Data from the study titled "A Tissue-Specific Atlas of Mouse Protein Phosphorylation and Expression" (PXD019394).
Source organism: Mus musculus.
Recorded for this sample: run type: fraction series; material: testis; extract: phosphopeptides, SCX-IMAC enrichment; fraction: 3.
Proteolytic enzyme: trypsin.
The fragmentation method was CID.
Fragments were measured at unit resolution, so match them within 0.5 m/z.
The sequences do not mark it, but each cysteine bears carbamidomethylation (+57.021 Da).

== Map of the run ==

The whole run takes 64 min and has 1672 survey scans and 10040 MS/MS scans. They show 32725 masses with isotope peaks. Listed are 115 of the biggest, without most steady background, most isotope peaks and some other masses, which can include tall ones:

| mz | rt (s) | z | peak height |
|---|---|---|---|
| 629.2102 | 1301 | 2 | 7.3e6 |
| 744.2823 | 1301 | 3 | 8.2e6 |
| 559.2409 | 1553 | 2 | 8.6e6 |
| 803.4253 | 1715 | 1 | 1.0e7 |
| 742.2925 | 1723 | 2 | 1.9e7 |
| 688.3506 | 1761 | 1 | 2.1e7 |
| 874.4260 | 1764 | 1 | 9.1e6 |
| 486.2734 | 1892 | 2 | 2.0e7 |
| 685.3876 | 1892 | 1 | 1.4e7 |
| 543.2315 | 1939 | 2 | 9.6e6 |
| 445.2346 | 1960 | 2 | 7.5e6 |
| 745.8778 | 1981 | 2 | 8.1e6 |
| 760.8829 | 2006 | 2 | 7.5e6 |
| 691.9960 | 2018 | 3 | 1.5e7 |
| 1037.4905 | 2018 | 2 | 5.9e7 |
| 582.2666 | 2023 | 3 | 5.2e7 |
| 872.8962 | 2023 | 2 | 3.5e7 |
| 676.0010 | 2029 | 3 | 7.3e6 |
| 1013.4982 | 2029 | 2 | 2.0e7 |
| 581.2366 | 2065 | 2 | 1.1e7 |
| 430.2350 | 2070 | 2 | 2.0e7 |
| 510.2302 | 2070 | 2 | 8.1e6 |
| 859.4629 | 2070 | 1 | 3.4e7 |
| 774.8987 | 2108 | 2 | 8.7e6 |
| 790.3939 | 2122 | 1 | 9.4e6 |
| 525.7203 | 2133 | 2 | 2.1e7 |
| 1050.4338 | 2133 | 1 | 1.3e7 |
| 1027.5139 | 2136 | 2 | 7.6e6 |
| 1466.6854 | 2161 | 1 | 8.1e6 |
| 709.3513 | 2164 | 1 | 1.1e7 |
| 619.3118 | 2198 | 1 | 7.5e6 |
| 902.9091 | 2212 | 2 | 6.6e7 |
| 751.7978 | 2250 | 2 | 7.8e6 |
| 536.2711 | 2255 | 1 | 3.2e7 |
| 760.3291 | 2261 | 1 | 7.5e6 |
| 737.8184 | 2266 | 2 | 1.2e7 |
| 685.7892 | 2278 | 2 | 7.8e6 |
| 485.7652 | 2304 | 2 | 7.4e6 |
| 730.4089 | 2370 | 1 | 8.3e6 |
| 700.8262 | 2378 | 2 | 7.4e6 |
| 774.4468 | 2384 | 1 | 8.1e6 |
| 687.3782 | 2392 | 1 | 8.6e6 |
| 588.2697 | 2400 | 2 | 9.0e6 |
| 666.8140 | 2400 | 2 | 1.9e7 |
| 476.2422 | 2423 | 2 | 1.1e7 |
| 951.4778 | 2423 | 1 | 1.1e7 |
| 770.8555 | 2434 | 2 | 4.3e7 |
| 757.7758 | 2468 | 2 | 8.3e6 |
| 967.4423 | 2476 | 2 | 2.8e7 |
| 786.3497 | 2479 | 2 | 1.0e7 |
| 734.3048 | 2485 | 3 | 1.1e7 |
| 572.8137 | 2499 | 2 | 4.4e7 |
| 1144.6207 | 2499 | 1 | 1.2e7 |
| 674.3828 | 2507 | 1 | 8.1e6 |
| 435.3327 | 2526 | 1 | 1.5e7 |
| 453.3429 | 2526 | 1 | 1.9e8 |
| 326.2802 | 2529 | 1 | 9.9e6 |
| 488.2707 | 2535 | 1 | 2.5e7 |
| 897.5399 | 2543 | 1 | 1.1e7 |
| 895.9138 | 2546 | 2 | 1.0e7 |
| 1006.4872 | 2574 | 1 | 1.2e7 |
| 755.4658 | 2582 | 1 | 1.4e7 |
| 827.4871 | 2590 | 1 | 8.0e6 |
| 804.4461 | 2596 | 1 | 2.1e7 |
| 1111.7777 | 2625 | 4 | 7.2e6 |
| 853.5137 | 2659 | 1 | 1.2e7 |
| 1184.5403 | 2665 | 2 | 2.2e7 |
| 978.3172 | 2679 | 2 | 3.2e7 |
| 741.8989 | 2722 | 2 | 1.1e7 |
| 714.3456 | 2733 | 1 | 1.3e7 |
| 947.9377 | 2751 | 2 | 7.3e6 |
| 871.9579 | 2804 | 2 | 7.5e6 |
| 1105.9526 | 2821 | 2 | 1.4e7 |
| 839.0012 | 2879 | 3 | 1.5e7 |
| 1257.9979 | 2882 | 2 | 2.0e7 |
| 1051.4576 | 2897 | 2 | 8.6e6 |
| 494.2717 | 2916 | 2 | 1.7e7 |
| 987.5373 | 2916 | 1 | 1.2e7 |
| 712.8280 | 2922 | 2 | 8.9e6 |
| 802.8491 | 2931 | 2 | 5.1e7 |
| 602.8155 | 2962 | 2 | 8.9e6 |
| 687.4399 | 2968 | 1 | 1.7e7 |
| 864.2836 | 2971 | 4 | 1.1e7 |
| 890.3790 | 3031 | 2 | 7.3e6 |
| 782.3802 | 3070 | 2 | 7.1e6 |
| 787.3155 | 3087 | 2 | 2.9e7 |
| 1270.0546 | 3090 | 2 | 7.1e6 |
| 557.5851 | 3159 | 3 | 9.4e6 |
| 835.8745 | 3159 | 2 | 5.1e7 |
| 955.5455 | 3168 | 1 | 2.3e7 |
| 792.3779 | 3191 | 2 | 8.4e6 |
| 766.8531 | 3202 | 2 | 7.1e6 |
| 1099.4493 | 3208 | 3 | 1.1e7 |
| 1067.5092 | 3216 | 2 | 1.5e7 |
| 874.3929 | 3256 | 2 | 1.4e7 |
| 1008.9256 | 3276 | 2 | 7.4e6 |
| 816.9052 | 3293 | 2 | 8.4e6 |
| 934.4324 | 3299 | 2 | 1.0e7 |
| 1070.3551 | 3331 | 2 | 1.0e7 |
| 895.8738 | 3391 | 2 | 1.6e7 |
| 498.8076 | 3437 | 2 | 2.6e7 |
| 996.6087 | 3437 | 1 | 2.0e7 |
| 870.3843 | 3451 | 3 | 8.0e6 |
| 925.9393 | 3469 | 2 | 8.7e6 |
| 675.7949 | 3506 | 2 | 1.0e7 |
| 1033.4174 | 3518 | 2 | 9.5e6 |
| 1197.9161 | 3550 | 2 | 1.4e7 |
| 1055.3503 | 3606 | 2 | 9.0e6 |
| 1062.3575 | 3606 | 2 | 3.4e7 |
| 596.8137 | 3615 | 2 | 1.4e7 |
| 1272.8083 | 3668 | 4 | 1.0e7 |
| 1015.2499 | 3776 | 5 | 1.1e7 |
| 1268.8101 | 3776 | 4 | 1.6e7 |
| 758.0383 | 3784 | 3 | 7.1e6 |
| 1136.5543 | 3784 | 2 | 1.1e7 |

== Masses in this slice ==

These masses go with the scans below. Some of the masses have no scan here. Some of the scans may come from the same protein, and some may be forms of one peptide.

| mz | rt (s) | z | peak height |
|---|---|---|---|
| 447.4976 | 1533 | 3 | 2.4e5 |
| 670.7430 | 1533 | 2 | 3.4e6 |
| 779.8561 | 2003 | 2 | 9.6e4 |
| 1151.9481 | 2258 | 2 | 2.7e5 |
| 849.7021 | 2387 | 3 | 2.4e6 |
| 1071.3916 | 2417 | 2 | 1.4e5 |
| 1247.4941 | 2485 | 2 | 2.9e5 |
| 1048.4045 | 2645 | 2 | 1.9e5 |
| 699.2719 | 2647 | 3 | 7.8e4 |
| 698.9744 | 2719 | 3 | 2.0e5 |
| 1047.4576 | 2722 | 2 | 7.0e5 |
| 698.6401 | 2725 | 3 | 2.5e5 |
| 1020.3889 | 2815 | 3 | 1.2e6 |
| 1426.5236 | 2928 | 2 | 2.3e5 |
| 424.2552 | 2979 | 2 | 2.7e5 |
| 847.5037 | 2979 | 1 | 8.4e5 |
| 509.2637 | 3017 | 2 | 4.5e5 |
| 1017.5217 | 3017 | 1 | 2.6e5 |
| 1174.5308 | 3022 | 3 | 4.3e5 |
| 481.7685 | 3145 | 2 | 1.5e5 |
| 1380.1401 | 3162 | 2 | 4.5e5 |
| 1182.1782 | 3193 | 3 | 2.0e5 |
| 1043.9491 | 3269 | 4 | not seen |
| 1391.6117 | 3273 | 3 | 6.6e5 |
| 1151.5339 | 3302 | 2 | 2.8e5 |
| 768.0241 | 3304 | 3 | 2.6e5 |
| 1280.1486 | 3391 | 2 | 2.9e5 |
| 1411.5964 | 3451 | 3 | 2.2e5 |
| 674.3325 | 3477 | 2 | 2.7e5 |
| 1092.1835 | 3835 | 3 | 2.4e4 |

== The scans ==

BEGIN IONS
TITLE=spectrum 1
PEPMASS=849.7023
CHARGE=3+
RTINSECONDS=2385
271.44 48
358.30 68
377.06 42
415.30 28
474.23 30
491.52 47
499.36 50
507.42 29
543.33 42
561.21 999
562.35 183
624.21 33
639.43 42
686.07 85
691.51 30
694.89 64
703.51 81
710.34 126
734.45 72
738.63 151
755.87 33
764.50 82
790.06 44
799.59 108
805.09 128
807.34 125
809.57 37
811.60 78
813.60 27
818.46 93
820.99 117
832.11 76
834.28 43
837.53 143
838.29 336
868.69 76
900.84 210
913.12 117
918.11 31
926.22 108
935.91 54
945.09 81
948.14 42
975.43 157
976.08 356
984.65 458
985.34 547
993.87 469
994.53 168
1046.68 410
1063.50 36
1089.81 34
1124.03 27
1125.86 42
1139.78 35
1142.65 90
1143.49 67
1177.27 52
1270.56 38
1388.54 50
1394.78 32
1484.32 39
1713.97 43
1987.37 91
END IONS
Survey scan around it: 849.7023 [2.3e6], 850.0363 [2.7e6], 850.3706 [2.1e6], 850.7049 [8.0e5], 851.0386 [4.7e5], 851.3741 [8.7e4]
Shortlist:
1. NSSS[+79.9663]PCISGTAQTLNDSSVPSETK (prob. 0.40)
2. NS[+79.9663]SSPCISGTAQTLNDSSVPSETK (prob. 0.35)
3. NSS[+79.9663]SPCISGTAQTLNDSSVPSETK (prob. 0.15)
Assignments for the first candidate: 561.21 [y5], 985.34 [b19-H2O 2+], 993.87 [b19 2+], 1046.68 [y20 2+], 900.84 [b17 2+], 562.35 [y5 M+1], 738.63 [y14 2+], 913.12 [b8], 799.59 [b15 2+], 686.07 [b13 2+], 945.09 [b19-H3PO4 2+], 703.51 [y13 2+], 1388.54 [y13-NH3], 834.28 [y8], 543.33 [y5-H2O], 639.43 [y12 2+], 377.06 [y3], 1270.56 [b12], 1063.50 [y10], 918.11 [y18 2+]

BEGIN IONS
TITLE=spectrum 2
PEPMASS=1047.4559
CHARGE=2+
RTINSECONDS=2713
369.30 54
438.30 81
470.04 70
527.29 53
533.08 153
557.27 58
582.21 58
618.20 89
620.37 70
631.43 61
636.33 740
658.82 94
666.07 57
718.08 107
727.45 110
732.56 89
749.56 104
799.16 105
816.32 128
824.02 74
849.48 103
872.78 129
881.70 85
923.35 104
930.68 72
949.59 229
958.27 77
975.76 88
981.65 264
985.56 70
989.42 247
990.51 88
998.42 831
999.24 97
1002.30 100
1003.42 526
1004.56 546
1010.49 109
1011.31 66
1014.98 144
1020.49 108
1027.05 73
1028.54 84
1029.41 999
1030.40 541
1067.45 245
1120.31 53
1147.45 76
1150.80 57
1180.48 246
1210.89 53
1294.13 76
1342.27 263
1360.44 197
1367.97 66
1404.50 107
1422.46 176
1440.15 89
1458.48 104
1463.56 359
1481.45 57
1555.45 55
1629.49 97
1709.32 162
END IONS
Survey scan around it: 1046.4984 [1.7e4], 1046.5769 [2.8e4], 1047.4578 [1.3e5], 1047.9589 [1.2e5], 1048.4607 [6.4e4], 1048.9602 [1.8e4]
Shortlist:
1. SFDNS[+79.9663]PGELGSSSLPTAGYK (prob. 0.85)
2. S[+79.9663]FDNSPGELGSSSLPTAGYK (prob. 0.15)
Assignments for the first candidate: 998.42 [prec-H3PO4 2+], 636.33 [y6], 1463.56 [y15], 1180.48 [y12], 1067.45 [y11], 1360.44 [b14-H3PO4], 533.08 [b5-H3PO4], 872.78 [y17 2+], 816.32 [b8-H3PO4], 1010.49 [y10], 749.56 [y7], 1458.48 [b14], 923.35 [y9], 1629.49 [b17-H3PO4], 732.56 [y15 2+], 618.20 [y6-H2O], 438.30 [y4], 824.02 [y17-H3PO4 2+], 930.68 [y18 2+], 1011.31 [y10 M+1], 1555.45 [b15]

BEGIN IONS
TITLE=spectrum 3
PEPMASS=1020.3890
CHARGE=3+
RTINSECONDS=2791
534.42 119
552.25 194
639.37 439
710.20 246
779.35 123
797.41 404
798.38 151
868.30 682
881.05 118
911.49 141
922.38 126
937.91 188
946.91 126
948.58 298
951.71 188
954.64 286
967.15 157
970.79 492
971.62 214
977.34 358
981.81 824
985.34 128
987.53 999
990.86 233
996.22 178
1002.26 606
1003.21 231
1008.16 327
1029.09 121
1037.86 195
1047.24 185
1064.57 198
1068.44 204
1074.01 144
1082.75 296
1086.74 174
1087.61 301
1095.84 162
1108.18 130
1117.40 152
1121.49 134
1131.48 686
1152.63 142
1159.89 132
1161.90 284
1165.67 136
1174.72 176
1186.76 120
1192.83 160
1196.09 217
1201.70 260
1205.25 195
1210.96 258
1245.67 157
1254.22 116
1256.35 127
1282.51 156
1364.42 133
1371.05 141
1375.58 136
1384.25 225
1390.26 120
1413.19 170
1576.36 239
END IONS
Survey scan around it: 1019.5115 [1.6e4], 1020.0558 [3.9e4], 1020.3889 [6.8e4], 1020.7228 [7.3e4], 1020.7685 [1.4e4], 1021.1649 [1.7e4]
Shortlist:
1. DSQDTS[+79.9663]AEQS[+79.9663]DHDDEVASLASASGGFGSK with an M+1 precursor (prob. 0.45)
2. DS[+79.9663]QDTS[+79.9663]AEQSDHDDEVASLASASGGFGSK with an M+1 precursor (prob. 0.10)
3. DS[+79.9663]QDTSAEQS[+79.9663]DHDDEVASLASASGGFGSK with an M+1 precursor (prob. 0.10)
4. DSQDT[+79.9663]SAEQS[+79.9663]DHDDEVASLASASGGFGSK with an M+1 precursor (prob. 0.10)
Assignments for the first candidate: 987.53 [prec-H3PO4 3+], 981.81 [y28 3+], 1131.48 [b20 2+], 868.30 [y10], 639.37 [y7], 797.41 [y9 or b14-H3PO4 2+], 710.20 [y8], 1576.36 [b13], 1068.44 [y12], 552.25 [y6], 996.22 [b17 2+], 1174.72 [b21 2+], 1413.19 [b27 2+], 1095.84 [b19 2+], 1282.51 [b24 2+], 1375.58 [b26-H2O 2+], 1121.49 [y13-H2O], 1364.42 [y26 2+ or b27-H3PO4 2+], 1256.35 [y24 2+], 946.91 [b17-H3PO4 2+ or y27-H2O 3+], 779.35 [y9-H2O], 1254.22 [b23 2+]

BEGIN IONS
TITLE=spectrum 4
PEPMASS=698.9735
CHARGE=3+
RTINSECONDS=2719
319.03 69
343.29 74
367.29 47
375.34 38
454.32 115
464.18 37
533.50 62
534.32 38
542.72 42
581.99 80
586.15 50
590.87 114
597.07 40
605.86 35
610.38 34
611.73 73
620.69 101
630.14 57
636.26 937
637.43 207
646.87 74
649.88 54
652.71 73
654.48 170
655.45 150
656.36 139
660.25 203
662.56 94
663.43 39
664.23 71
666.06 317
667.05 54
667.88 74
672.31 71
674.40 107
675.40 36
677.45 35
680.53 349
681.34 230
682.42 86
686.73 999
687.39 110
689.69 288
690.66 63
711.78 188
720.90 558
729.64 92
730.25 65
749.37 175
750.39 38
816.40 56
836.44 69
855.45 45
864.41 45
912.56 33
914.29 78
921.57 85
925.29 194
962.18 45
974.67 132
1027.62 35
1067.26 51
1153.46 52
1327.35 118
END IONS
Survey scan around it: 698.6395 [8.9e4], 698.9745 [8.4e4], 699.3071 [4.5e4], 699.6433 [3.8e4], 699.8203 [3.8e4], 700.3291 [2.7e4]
Shortlist:
1. SFDNS[+79.9663]PGELGSSSLPTAGYK with an M+1 precursor (prob. 0.95)
Assignments: 636.26 [y6], 720.90 [b14-H2O 2+], 680.53 [b14-H3PO4 2+], 666.06 [prec-H3PO4 3+], 637.43 [y6 M+1], 925.29 [b19-H3PO4 2+], 749.37 [y7], 974.67 [b19 2+], 590.87 [y12 2+], 687.39 [b7-H3PO4], 620.69 [b12-H2O 2+], 729.64 [b15-H3PO4 2+ or b14 2+], 921.57 [y18-H2O 2+], 581.99 [y12-H2O 2+], 914.29 [b8], 836.44 [y8], 1153.46 [b11-H2O], 367.29 [y3], 855.45 [b17-H2O 2+], 542.72 [b10 2+], 750.39 [y7 M+1], 375.34 [y7 2+], 464.18 [b4]

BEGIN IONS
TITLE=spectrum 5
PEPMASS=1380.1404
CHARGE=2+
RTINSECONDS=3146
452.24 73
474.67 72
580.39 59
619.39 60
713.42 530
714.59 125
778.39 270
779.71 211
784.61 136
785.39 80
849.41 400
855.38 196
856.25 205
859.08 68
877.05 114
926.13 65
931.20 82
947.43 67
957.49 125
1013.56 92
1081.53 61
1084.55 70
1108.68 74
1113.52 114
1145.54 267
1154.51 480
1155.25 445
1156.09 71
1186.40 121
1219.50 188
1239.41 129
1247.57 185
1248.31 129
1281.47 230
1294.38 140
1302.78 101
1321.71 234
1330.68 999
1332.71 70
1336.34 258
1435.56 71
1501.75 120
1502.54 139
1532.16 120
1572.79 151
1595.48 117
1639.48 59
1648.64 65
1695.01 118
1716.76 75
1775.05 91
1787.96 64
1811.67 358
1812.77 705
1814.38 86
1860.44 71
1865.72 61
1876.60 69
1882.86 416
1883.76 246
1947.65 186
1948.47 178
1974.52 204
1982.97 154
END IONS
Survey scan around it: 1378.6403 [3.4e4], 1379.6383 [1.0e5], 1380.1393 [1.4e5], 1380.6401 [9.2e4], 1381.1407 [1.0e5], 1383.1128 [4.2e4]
Shortlist: no reliable match

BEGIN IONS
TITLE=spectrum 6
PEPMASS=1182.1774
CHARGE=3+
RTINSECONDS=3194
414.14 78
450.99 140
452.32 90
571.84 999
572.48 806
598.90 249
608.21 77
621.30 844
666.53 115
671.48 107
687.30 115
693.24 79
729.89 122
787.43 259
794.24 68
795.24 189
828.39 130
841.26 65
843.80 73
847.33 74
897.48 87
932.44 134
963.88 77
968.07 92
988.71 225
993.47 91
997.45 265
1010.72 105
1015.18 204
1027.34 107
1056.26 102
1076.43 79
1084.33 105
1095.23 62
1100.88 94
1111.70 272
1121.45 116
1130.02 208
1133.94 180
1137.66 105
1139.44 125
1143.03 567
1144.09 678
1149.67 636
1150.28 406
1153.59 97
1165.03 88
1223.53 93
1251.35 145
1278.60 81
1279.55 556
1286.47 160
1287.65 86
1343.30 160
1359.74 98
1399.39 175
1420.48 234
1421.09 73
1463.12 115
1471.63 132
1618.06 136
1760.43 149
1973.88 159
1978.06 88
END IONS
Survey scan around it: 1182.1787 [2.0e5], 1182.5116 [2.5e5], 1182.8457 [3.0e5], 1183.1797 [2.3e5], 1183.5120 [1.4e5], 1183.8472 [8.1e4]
Shortlist:
1. [+42.0106]-ALEAGDMEEGQLSDSDS[+79.9663]DMTVVPSDRPLQMAK (prob. 0.30)
2. [+42.0106]-ALEAGDMEEGQLSDS[+79.9663]DSDMTVVPSDRPLQMAK (prob. 0.25)
3. [+42.0106]-ALEAGDMEEGQLS[+79.9663]DSDSDMTVVPSDRPLQMAK (prob. 0.25)
4. [+42.0106]-ALEAGDMEEGQLSDSDSDMT[+79.9663]VVPSDRPLQMAK (prob. 0.10)
Assignments for the first candidate: 571.84 [y10 2+], 621.30 [y11 2+], 572.48 [y5-H2O], 1149.67 [prec-H3PO4 3+], 1143.03 [y10], 1279.55 [y23 2+], 988.71 [b9 or y27-H3PO4 3+], 1130.02 [y20 2+], 1399.39 [y25-H2O 2+], 1286.47 [b12], 1471.63 [b14-NH3], 1137.66 [y21-H3PO4 2+], 1287.65 [b12 M+1], 847.33 [y23-H2O 3+], 843.80 [y7], 841.26 [b8-H2O]

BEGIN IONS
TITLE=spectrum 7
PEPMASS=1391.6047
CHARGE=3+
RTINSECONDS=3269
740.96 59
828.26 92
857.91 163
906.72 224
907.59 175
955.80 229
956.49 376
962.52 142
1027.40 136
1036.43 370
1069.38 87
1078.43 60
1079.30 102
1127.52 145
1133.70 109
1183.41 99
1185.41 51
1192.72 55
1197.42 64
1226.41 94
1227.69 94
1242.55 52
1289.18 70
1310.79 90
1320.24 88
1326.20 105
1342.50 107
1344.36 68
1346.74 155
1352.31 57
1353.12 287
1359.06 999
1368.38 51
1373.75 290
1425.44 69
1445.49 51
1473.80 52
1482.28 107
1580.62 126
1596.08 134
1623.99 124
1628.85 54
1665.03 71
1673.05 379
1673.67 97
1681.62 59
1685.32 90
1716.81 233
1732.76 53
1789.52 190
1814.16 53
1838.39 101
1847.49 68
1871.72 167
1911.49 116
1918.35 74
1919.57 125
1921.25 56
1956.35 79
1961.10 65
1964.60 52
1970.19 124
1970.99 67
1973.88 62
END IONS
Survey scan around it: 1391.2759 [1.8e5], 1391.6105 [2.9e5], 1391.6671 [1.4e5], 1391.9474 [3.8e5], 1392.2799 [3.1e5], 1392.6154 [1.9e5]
Shortlist:
1. LLSQEAADSPVDSGQ[+0.9840]GSFETLEPLS[+79.9663]ERDS[+79.9663]DEEIFVSK (prob. 0.60)
2. LLSQ[+0.9840]EAADSPVDSGQGSFETLEPLS[+79.9663]ERDS[+79.9663]DEEIFVSK (prob. 0.15)
Assignments for the first candidate: 1359.06 [prec-H3PO4 3+], 1673.05 [y29 2+], 1353.12 [y23-H3PO4 2+], 955.80 [y15 2+], 1871.72 [b34-H3PO4 2+], 1127.52 [y18 2+], 1970.19 [b35 2+], 1133.70 [y9], 1838.39 [b33-H2O 2+], 1226.41 [b12], 828.26 [b8], 1425.44 [y25-H3PO4 2+], 1847.49 [b33 2+], 1973.88 [y35 2+], 1078.43 [y18-H3PO4 2+], 1681.62 [y30-H3PO4 2+]

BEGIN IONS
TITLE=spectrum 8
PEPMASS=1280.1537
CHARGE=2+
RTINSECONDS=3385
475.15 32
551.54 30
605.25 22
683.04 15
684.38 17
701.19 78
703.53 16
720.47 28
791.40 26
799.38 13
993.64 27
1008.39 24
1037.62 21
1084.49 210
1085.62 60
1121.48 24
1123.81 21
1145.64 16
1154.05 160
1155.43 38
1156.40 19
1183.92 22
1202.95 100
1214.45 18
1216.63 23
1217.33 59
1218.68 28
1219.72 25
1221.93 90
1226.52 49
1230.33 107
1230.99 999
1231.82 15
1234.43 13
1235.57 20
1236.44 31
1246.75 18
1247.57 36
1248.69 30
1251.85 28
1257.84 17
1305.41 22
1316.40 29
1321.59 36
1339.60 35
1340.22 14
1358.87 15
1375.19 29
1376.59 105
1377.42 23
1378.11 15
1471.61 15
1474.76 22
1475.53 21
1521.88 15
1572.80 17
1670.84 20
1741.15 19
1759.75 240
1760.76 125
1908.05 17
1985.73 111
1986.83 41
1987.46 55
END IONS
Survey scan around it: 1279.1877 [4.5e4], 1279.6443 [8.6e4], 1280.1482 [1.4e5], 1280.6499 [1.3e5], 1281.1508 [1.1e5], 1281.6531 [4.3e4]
Shortlist:
1. GPPPGS[+79.9663]PEPPILLAAPPVASACLGGR with an M+1 precursor (prob. 0.90)
Assignments: 1230.99 [prec-H3PO4 2+], 1759.75 [y18], 1084.49 [y11], 1154.05 [y23 2+ or y24-H3PO4 2+], 1760.76 [y18 M+1], 1376.59 [b15-H3PO4], 1202.95 [y24 2+], 701.19 [b8-H3PO4], 1085.62 [y11 M+1], 1226.52 [y13], 1155.43 [y12], 1321.59 [y14-H2O], 1339.60 [y14], 475.15 [b6-H3PO4], 993.64 [y20 2+], 791.40 [y8], 1121.48 [b12-H3PO4], 1008.39 [b11-H3PO4], 1377.42 [b15-H3PO4 M+1], 1474.76 [b15], 1156.40 [y12 M+1]

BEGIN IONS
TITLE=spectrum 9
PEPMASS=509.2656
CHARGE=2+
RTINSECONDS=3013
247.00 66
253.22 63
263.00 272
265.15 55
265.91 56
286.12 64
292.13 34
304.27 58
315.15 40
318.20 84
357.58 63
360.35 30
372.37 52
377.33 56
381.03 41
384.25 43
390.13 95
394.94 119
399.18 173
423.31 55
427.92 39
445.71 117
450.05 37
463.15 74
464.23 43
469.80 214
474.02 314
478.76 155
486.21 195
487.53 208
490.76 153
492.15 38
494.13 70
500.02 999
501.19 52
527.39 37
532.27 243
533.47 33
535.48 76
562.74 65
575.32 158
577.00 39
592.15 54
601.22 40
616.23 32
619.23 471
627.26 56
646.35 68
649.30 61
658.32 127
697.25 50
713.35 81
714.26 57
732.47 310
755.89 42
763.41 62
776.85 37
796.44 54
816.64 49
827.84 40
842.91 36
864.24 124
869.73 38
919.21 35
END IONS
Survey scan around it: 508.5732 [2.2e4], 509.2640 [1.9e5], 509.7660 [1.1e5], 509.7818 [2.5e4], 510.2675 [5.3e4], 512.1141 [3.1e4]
Shortlist:
1. [+43.0058]-ELLSDLER (prob. 0.85)
Assignments: 500.02 [prec-H2O 2+], 619.23 [y5], 732.47 [y6], 532.27 [y4], 486.21 [b4], 399.18 [b3], 304.27 [y2], 533.47 [y4 M+1]

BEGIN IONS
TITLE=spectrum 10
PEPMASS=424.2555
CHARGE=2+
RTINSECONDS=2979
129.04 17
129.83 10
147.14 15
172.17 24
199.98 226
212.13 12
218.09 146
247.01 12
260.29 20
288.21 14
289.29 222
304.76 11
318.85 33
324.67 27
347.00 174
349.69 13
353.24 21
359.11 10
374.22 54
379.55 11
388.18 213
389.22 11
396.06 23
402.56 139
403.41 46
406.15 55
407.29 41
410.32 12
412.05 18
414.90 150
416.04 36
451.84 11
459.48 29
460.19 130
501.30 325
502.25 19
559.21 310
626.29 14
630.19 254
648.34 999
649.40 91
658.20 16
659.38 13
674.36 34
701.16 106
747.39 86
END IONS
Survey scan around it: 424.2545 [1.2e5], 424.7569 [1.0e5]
Shortlist:
1. [+43.0058]-GVFIVAAK (prob. 0.90)
Assignments: 648.34 [y6], 501.30 [y5], 559.21 [b5], 630.19 [b6], 199.98 [b2], 289.29 [y3], 388.18 [y4], 347.00 [b3], 218.09 [y2], 460.19 [b4], 649.40 [y6 M+1], 747.39 [y7], 374.22 [y7 2+], 324.67 [y6 2+], 172.17 [a2], 502.25 [y5 M+1], 389.22 [y4 M+1]

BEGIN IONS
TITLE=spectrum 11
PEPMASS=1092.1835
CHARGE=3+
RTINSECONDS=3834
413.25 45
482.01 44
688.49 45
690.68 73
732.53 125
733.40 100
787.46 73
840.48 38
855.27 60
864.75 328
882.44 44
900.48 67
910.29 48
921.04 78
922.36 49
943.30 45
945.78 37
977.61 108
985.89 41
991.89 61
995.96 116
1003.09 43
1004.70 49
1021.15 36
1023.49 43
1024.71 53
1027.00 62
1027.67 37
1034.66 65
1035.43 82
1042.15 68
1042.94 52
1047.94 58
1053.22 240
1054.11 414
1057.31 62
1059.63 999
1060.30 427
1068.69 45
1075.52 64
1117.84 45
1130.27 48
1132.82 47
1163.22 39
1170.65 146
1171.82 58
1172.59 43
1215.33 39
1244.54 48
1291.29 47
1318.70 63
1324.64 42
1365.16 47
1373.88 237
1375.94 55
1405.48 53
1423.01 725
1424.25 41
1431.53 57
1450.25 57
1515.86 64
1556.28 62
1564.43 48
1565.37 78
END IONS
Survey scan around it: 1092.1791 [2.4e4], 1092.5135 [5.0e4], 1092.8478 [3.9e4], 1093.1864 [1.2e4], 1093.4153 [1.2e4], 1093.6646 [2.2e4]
Shortlist:
1. ATEEPS[+79.9663]GTGS[+79.9663]DELIKSDQVNGVLVLSLLDK (prob. 0.30)
2. ATEEPS[+79.9663]GT[+79.9663]GSDELIKSDQVNGVLVLSLLDK (prob. 0.25)
3. ATEEPSGT[+79.9663]GS[+79.9663]DELIKSDQVNGVLVLSLLDK (prob. 0.20)
4. AT[+79.9663]EEPS[+79.9663]GTGSDELIKSDQVNGVLVLSLLDK (prob. 0.05)
Assignments for the first candidate: 1059.63 [prec-H3PO4 3+], 1423.01 [y26 2+], 864.75 [y16 2+], 1053.22 [b19 2+], 1373.88 [y26-H3PO4 2+ or y25 2+], 1170.65 [y11], 977.61 [y18 2+], 921.04 [y17 2+], 787.46 [y7], 1042.15 [y19 2+], 900.48 [y8], 1515.86 [b29-H3PO4 2+], 1171.82 [y11 M+1], 910.29 [b9], 1244.54 [b23 2+], 688.49 [y6]

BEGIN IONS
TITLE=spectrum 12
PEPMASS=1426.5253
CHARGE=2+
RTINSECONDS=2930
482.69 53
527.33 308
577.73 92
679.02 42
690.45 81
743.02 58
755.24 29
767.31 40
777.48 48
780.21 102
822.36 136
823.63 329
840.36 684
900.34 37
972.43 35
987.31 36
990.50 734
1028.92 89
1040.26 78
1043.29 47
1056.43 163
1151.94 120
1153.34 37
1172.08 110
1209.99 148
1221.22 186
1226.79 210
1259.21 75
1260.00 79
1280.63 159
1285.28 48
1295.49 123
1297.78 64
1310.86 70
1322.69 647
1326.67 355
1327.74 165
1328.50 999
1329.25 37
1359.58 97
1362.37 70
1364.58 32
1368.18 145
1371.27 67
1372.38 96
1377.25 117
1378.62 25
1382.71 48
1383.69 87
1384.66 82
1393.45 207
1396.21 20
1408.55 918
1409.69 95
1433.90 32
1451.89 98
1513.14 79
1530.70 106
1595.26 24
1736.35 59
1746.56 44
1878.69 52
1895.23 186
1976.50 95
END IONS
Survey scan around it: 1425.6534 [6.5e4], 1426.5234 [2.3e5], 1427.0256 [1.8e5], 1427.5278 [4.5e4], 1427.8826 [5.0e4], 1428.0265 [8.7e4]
Shortlist:
1. EMGWQEDS[+79.9663]ENDETCAPLTEDEMR (prob. 0.90)
Assignments: 990.50 [y8], 1322.69 [y11], 1530.70 [b12], 780.21 [y6], 1451.89 [y12], 1976.50 [y16], 1259.21 [y20-H2O 2+], 1362.37 [y22 2+], 1878.69 [y16-H3PO4], 1043.29 [b8], 972.43 [y8-H2O]

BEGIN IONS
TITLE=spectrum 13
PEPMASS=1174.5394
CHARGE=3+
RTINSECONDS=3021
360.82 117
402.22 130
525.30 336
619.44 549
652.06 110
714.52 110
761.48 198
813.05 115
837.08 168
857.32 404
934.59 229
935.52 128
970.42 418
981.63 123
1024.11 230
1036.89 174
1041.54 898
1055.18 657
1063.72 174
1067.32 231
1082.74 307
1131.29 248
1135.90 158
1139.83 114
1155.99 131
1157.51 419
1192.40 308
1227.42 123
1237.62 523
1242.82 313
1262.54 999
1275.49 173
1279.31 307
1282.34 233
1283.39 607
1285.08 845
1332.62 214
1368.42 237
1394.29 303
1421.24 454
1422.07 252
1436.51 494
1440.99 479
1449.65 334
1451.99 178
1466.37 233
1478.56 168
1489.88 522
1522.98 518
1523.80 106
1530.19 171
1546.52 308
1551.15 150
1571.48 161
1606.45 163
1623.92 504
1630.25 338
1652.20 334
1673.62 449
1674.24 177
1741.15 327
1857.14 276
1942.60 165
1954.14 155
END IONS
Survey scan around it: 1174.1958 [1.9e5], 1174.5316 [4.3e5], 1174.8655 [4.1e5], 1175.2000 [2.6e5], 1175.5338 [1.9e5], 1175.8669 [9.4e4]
Shortlist:
1. GNNS[+79.9663]AVGSNADLTIEEDEEEEPVALQQAQQVR with an M+1 precursor (prob. 0.60)
2. GNNSAVGS[+79.9663]NADLTIEEDEEEEPVALQQAQQVR with an M+1 precursor (prob. 0.30)
Assignments for the first candidate: 1041.54 [y9], 1285.08 [y22 2+], 1283.39 [b25-H3PO4 2+], 619.44 [y11 2+], 1237.62 [y11], 1623.92 [b30 2+], 1421.24 [y25 2+], 1673.62 [b31 2+], 970.42 [y8], 857.32 [y7], 1449.65 [y26 2+], 1067.32 [b11], 1332.62 [b25 2+], 1451.99 [b27-H2O 2+ or b27-NH3 2+], 1063.72 [y18 2+], 1478.56 [y13-NH3], 1551.15 [b29-H2O 2+], 402.22 [y3], 1227.42 [y21 2+ or b24-H3PO4 2+], 813.05 [y14 2+], 652.06 [a7]

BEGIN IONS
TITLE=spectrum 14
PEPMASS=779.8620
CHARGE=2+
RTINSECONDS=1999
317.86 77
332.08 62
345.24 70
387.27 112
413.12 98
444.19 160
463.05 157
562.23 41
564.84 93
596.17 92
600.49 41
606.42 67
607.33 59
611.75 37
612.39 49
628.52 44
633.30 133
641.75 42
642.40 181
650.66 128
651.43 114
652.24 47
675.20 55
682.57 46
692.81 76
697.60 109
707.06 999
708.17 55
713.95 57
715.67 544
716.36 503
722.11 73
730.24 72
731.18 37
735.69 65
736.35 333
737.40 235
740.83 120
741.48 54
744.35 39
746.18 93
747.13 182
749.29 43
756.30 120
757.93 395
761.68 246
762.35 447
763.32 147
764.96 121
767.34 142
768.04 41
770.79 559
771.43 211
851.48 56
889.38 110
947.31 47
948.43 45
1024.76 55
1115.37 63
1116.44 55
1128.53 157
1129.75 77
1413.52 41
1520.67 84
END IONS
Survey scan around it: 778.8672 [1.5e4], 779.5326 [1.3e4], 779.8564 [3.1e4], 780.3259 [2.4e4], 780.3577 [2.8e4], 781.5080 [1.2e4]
Shortlist: unidentified

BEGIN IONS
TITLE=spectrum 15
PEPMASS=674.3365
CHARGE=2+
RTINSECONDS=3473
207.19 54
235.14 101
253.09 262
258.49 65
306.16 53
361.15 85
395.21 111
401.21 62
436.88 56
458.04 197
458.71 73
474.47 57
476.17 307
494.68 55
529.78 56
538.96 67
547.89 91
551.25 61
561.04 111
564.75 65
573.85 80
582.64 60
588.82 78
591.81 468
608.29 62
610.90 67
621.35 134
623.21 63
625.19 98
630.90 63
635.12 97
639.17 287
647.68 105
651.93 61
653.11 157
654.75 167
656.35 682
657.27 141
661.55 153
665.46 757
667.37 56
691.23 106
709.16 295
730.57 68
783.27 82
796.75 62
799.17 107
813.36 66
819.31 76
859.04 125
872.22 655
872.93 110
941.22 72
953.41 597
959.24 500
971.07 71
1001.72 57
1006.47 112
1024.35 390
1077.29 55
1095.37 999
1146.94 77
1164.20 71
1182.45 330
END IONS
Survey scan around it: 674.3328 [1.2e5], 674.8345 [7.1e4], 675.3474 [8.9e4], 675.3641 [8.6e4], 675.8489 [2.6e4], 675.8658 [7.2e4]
Shortlist: no reliable match

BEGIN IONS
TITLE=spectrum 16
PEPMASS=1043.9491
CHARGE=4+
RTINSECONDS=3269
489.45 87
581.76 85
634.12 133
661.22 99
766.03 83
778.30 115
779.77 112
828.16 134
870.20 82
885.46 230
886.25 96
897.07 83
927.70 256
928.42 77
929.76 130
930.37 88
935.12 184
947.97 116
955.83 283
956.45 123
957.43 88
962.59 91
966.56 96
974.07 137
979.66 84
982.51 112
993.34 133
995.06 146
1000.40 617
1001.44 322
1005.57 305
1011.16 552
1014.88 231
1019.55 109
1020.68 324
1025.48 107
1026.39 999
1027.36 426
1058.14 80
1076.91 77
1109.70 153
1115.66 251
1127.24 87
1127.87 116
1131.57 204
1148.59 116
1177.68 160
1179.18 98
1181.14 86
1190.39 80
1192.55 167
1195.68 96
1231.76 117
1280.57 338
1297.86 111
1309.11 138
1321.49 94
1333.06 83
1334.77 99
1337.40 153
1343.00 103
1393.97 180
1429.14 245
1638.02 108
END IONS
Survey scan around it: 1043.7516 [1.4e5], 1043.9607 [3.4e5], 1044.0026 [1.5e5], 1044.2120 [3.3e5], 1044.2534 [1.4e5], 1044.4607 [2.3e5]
Shortlist:
1. LLSQEAADSPVDSGQGSFETLEPLSERDS[+79.9663]DEEIFVS[+79.9663]K with an M+1 precursor (prob. 0.30)
2. LLSQEAADSPVDSGQGSFETLEPLS[+79.9663]ERDSDEEIFVS[+79.9663]K with an M+1 precursor (prob. 0.20)
3. LLSQEAADSPVDSGQGSFETLEPLS[+79.9663]ERDS[+79.9663]DEEIFVSK with an M+1 precursor (prob. 0.20)
Assignments for the first candidate: 1280.57 [b25 2+], 1020.68 [y16 2+], 1115.66 [y29 3+ or y9-H3PO4], 1131.57 [b22 2+], 1177.68 [y31 3+], 1309.11 [y21 2+], 1127.87 [y18 2+], 1019.55 [prec-H3PO4 4+], 1058.14 [b21-H2O 2+], 1076.91 [y17 2+]

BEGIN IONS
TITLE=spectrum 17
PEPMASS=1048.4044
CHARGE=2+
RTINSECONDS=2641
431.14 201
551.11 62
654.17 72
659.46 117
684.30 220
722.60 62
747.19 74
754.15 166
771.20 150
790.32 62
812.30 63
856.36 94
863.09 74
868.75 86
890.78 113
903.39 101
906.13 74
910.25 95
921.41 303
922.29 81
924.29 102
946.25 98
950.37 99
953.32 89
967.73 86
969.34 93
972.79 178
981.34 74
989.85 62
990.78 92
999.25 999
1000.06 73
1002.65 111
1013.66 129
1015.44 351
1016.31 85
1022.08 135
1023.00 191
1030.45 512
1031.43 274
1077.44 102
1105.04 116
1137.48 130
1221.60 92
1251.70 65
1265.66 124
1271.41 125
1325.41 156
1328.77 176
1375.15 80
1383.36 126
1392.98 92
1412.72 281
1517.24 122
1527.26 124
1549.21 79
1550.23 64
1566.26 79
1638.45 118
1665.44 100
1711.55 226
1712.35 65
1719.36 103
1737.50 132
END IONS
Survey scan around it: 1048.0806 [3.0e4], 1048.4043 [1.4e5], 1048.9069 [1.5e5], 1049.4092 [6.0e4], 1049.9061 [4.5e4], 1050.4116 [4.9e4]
Shortlist:
1. CGS[+79.9663]PSDSSTSEMMEVAVNK (prob. 0.98)
Assignments: 999.25 [prec-H3PO4 2+], 921.41 [y8], 1412.72 [y13], 1711.55 [y16], 684.30 [b6], 431.14 [y4], 1325.41 [y12], 771.20 [b7], 1737.50 [b17-H3PO4], 1137.48 [y10], 1638.45 [b16-H3PO4], 659.46 [y6], 1077.44 [b11-H3PO4], 903.39 [y8-H2O], 1665.44 [b15], 856.36 [y16 2+], 1221.60 [y11-NH3], 922.29 [y8 M+1], 1566.26 [b14], 1712.35 [y16 M+1], 551.11 [b5-H2O], 790.32 [y7]

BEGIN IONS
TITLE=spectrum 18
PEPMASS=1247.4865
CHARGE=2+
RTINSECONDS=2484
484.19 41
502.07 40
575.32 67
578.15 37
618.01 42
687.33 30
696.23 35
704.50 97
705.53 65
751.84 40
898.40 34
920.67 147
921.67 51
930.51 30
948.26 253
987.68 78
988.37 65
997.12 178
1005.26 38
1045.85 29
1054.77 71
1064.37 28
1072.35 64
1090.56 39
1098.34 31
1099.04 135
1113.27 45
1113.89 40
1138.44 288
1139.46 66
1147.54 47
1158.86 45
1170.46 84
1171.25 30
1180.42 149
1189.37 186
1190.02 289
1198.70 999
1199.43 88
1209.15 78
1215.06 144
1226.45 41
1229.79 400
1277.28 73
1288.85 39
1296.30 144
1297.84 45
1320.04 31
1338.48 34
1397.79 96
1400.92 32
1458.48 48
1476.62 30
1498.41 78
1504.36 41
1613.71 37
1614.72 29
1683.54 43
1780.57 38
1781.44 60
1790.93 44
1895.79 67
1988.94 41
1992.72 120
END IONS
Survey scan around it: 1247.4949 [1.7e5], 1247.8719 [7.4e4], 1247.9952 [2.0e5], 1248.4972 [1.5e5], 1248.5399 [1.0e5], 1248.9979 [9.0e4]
Shortlist:
1. SLGEDPDS[+79.9663]DTTGTSMSESEELAR (prob. 0.98)
Assignments: 1198.70 [prec-H3PO4 2+], 1138.44 [y10], 948.26 [y18-H3PO4 2+ or y17 2+], 997.12 [y18 2+], 1180.42 [b11-H2O], 920.67 [y8], 1296.30 [y12], 1992.72 [y18], 704.50 [y6], 1397.79 [y13], 1170.46 [a11], 1895.79 [y17], 1139.46 [y10 M+1], 921.67 [y8 M+1], 1147.54 [y21 2+], 484.19 [b5-H2O], 1988.94 [b19-H2O], 1613.71 [y15], 696.23 [b7-H2O], 898.40 [b9-H3PO4], 1338.48 [b13-H2O], 1476.62 [b15-H3PO4], 687.33 [y6-NH3], 1614.72 [y15 M+1]

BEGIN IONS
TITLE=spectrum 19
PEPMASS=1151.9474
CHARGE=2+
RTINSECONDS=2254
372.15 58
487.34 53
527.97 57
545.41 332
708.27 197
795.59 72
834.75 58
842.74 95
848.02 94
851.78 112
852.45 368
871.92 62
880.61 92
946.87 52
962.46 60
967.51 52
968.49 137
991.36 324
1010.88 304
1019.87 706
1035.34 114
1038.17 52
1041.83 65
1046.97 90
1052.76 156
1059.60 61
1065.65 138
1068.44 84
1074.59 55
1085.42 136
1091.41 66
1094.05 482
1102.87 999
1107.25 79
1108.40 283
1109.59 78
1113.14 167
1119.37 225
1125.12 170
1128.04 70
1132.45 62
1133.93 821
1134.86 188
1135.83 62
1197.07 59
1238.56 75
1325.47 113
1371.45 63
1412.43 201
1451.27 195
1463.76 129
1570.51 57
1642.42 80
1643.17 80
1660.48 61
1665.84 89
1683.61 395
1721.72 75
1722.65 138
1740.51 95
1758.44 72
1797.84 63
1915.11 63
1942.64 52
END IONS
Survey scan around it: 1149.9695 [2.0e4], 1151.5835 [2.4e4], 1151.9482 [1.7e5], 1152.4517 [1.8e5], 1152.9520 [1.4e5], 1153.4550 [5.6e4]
Shortlist:
1. S[+79.9663]PGPSNPSSSGDWDGSYPSGER (prob. 0.95)
2. SPGPS[+79.9663]NPSSSGDWDGSYPSGER (prob. 0.05)
Assignments for the first candidate: 1102.87 [prec-H3PO4 2+], 1019.87 [y20 2+], 1683.61 [y16], 852.45 [y8], 545.41 [y5], 991.36 [y19 2+], 1010.88 [y20-H2O 2+], 1412.43 [y13], 708.27 [y6], 1035.34 [b11], 1325.47 [y12], 1740.51 [b17-H2O], 842.74 [y16 2+], 1068.44 [y21 2+], 1238.56 [b13-H3PO4], 1758.44 [b17], 1132.45 [b12-H2O], 1660.48 [b17-H3PO4], 967.51 [y9], 1942.64 [b19]

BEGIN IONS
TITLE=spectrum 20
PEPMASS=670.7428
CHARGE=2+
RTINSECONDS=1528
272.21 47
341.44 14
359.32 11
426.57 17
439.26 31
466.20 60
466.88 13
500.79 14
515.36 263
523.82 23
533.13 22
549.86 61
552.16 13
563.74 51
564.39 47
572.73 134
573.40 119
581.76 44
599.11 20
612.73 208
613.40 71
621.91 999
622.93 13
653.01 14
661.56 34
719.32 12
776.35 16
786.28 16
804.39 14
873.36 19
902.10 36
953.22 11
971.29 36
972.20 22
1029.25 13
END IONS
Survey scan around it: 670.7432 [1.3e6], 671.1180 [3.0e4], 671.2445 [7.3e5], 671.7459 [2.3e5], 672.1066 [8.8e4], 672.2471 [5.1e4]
Shortlist:
1. GSS[+79.9663]PRGS[+79.9663]LS[+79.9663]PR (prob. 0.98)
Assignments: 621.91 [prec-H3PO4 2+], 515.36 [y8 2+], 549.86 [y9-H3PO4 2+], 466.20 [y8-H3PO4 2+], 272.21 [y2], 971.29 [b9-H3PO4], 439.26 [y3], 972.20 [b9-H3PO4 M+1], 804.39 [b8-H3PO4]

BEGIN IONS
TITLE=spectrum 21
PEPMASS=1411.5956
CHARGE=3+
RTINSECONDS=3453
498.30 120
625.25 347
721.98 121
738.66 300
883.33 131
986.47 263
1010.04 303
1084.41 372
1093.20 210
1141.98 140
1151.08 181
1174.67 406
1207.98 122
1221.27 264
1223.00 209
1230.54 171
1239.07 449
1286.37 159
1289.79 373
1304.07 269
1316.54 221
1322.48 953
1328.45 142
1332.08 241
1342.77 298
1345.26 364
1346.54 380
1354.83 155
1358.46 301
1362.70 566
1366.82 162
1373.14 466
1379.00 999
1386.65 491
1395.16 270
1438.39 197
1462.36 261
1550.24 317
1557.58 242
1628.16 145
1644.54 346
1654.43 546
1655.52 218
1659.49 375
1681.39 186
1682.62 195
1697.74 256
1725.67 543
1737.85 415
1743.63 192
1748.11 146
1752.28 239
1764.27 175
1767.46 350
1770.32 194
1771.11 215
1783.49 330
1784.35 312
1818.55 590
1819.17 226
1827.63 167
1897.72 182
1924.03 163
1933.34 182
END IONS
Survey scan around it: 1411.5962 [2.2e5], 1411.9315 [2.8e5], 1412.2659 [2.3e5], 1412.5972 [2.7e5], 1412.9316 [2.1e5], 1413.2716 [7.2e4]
Shortlist:
1. TS[+79.9663]PLTS[+79.9663]PTNCSHGGLSPSMLDYDTENLNSEEIYSSLR (prob. 0.15)
2. TS[+79.9663]PLTSPTNCSHGGLS[+79.9663]PSMLDYDTENLNSEEIYSSLR (prob. 0.10)
3. TSPLTS[+79.9663]PTNCSHGGLS[+79.9663]PSMLDYDTENLNSEEIYSSLR (prob. 0.10)
4. TS[+79.9663]PLTSPTNCSHGGLSPSMLDYDTENLNS[+79.9663]EEIYSSLR (prob. 0.10)
Assignments for the first candidate: 1379.00 [prec-H3PO4 3+], 1322.48 [y35 3+], 1659.49 [b16-H3PO4], 1084.41 [b20-H2O 2+], 625.25 [y5], 1644.54 [y29 2+], 1462.36 [b26 2+], 1557.58 [b14], 1093.20 [b20 2+], 1743.63 [y31 2+], 1151.08 [b21 2+], 1827.63 [y32 2+], 1748.11 [b31 2+], 1141.98 [b21-H2O 2+]

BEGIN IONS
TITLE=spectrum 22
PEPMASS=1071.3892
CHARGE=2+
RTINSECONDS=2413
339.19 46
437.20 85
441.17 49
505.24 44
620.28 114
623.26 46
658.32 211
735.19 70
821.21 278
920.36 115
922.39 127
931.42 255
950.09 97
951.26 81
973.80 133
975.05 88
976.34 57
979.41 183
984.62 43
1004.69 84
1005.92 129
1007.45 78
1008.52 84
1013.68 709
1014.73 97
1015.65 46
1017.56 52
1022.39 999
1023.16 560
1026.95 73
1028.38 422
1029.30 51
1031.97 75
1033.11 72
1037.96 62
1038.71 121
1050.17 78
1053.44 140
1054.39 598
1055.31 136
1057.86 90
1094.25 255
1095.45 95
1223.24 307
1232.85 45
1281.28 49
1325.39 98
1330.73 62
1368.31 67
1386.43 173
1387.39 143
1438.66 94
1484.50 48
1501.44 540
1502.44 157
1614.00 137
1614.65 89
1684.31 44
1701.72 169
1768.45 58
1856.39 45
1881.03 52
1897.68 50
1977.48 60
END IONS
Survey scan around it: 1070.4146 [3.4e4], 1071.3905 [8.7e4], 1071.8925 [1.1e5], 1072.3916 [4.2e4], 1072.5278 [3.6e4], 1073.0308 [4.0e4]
Shortlist:
1. S[+79.9663]LCSLDYEDDEDDTQEK (prob. 0.98)
Assignments: 1022.39 [prec-H3PO4 2+], 1501.44 [y12], 1223.24 [y10], 821.21 [b7-H3PO4], 1094.25 [y9], 931.42 [y15 2+], 658.32 [b6-H3PO4], 979.41 [y8], 1386.43 [y11], 1701.72 [y14], 1502.44 [y12 M+1], 1387.39 [y11 M+1], 922.39 [y15-H2O 2+], 620.28 [y5], 1614.65 [y13], 735.19 [y6], 1368.31 [y11-H2O], 1977.48 [b16-H2O], 1768.45 [b15-H3PO4], 1897.68 [b16-H3PO4], 441.17 [b3], 1484.50 [y12-NH3], 623.26 [b5-H2O], 505.24 [y4]

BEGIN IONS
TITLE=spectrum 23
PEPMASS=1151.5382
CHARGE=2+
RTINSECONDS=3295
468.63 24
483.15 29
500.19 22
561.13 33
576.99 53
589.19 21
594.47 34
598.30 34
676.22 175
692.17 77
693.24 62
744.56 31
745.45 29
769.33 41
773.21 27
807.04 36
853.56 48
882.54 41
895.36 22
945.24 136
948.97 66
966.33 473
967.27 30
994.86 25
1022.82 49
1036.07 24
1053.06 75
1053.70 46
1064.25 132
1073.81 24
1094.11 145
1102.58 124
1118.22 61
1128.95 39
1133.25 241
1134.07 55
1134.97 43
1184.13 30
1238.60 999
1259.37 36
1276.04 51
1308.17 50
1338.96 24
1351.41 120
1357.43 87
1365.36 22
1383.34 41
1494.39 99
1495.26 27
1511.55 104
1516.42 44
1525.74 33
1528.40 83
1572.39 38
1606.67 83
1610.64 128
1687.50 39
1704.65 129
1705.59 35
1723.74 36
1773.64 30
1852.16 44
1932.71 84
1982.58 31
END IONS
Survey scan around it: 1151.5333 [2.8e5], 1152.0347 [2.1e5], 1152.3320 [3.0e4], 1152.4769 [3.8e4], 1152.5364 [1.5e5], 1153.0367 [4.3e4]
Shortlist:
1. S[+79.9663]PGEQLVCLPPVEAFPNDPR (prob. 0.99)
Assignments: 1238.60 [y11], 966.33 [b9-H3PO4], 1133.25 [a10], 676.22 [y12 2+], 945.24 [y8], 1064.25 [b9], 1704.65 [b15], 1610.64 [y14], 1102.58 [prec-H3PO4 2+], 1351.41 [y12], 1511.55 [y13], 1357.43 [b12], 1932.71 [b18-H3PO4], 1606.67 [b15-H3PO4], 692.17 [b6], 693.24 [b7-H3PO4], 1687.50 [b15-NH3], 1723.74 [y15], 1259.37 [b12-H3PO4], 1705.59 [b15 M+1], 561.13 [b5-H2O], 967.27 [b9-H3PO4 M+1], 1773.64 [a16], 483.15 [y4-H2O], 773.21 [b7-H2O]

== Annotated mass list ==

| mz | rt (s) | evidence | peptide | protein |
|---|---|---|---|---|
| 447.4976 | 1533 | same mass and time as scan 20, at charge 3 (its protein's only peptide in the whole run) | GSS[+79.9663]PRGS[+79.9663]LS[+79.9663]PR | Mllt10 (rests on one peptide) |
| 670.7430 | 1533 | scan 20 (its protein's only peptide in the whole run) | GSS[+79.9663]PRGS[+79.9663]LS[+79.9663]PR | Mllt10 (rests on one peptide) |
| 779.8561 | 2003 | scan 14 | unknown | - |
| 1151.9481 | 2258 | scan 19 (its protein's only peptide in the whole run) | S[+79.9663]PGPSNPSSSGDWDGSYPSGER (site uncertain) | Tox2 (rests on one peptide) |
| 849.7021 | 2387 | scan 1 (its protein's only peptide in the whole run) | NSSS[+79.9663]PCISGTAQTLNDSSVPSETK (site uncertain) | Dop1a (rests on one peptide) |
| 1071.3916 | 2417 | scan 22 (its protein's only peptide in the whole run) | S[+79.9663]LCSLDYEDDEDDTQEK | Fam53a (rests on one peptide) |
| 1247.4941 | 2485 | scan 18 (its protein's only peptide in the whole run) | SLGEDPDS[+79.9663]DTTGTSMSESEELAR | Ogfr (rests on one peptide) |
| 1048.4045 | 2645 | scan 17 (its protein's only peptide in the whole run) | CGS[+79.9663]PSDSSTSEMMEVAVNK | Akt2 (rests on one peptide) |
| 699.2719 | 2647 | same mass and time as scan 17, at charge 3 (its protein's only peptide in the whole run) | CGS[+79.9663]PSDSSTSEMMEVAVNK | Akt2 (rests on one peptide) |
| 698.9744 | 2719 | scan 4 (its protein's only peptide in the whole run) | SFDNS[+79.9663]PGELGSSSLPTAGYK with an M+1 precursor | Mllt10 (rests on one peptide) |
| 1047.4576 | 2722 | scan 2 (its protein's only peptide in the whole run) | SFDNS[+79.9663]PGELGSSSLPTAGYK (site uncertain) | Mllt10 (rests on one peptide) |
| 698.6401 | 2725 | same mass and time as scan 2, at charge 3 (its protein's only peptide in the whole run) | SFDNS[+79.9663]PGELGSSSLPTAGYK (site uncertain) | Mllt10 (rests on one peptide) |
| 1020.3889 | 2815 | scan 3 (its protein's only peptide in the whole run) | DSQDTS[+79.9663]AEQS[+79.9663]DHDDEVASLASASGGFGSK with an M+1 precursor (only a guess) | Edc4, if the peptide is right (rests on one peptide) |
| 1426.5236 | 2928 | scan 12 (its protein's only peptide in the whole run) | EMGWQEDS[+79.9663]ENDETCAPLTEDEMR | Gpbp1 (rests on one peptide) |
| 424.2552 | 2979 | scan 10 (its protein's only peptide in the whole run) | [+43.0058]-GVFIVAAK | Acaa2 (rests on one peptide) |
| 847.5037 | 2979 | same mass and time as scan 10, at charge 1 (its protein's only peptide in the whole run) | [+43.0058]-GVFIVAAK | Acaa2 (rests on one peptide) |
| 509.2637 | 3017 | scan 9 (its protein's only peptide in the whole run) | [+43.0058]-ELLSDLER | Recql5 (rests on one peptide) |
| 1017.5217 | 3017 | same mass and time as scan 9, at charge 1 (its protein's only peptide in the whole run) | [+43.0058]-ELLSDLER | Recql5 (rests on one peptide) |
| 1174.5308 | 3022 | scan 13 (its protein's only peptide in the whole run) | GNNS[+79.9663]AVGSNADLTIEEDEEEEPVALQQAQQVR with an M+1 precursor (site uncertain) | Cavin2 (rests on one peptide) |
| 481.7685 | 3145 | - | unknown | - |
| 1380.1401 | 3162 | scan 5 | unknown | - |
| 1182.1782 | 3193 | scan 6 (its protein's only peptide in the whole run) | [+42.0106]-ALEAGDMEEGQLSDSDS[+79.9663]DMTVVPSDRPLQMAK (site uncertain) | Phax (rests on one peptide) |
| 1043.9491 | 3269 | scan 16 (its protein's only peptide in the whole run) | LLSQEAADSPVDSGQGSFETLEPLSERDS[+79.9663]DEEIFVS[+79.9663]K with an M+1 precursor (only a guess) | Clspn, if the peptide is right (rests on one peptide) |
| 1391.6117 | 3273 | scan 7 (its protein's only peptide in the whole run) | LLSQEAADSPVDSGQ[+0.9840]GSFETLEPLS[+79.9663]ERDS[+79.9663]DEEIFVSK (uncertain) | Clspn, if the peptide is right (rests on one peptide) |
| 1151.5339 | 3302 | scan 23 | S[+79.9663]PGEQLVCLPPVEAFPNDPR | Tasor |
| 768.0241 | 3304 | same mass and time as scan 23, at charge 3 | S[+79.9663]PGEQLVCLPPVEAFPNDPR | Tasor |
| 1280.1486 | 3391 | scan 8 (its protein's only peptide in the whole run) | GPPPGS[+79.9663]PEPPILLAAPPVASACLGGR with an M+1 precursor | Mtcl1 (rests on one peptide) |
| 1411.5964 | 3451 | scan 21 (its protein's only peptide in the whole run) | TS[+79.9663]PLTS[+79.9663]PTNCSHGGLSPSMLDYDTENLNSEEIYSSLR (only a guess) | Clasp1, if the peptide is right (rests on one peptide) |
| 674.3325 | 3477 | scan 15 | unknown | - |
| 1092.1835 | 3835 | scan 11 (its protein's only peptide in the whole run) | ATEEPS[+79.9663]GTGS[+79.9663]DELIKSDQVNGVLVLSLLDK (only a guess) | Cavin1, if the peptide is right (rests on one peptide) |

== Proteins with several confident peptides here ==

- Scans 2, 4 and 20: 2 peptides of Protein AF-10 (Mllt10, O54826). These scans cover residues 432-451 and 680-690 of its 1068 residues.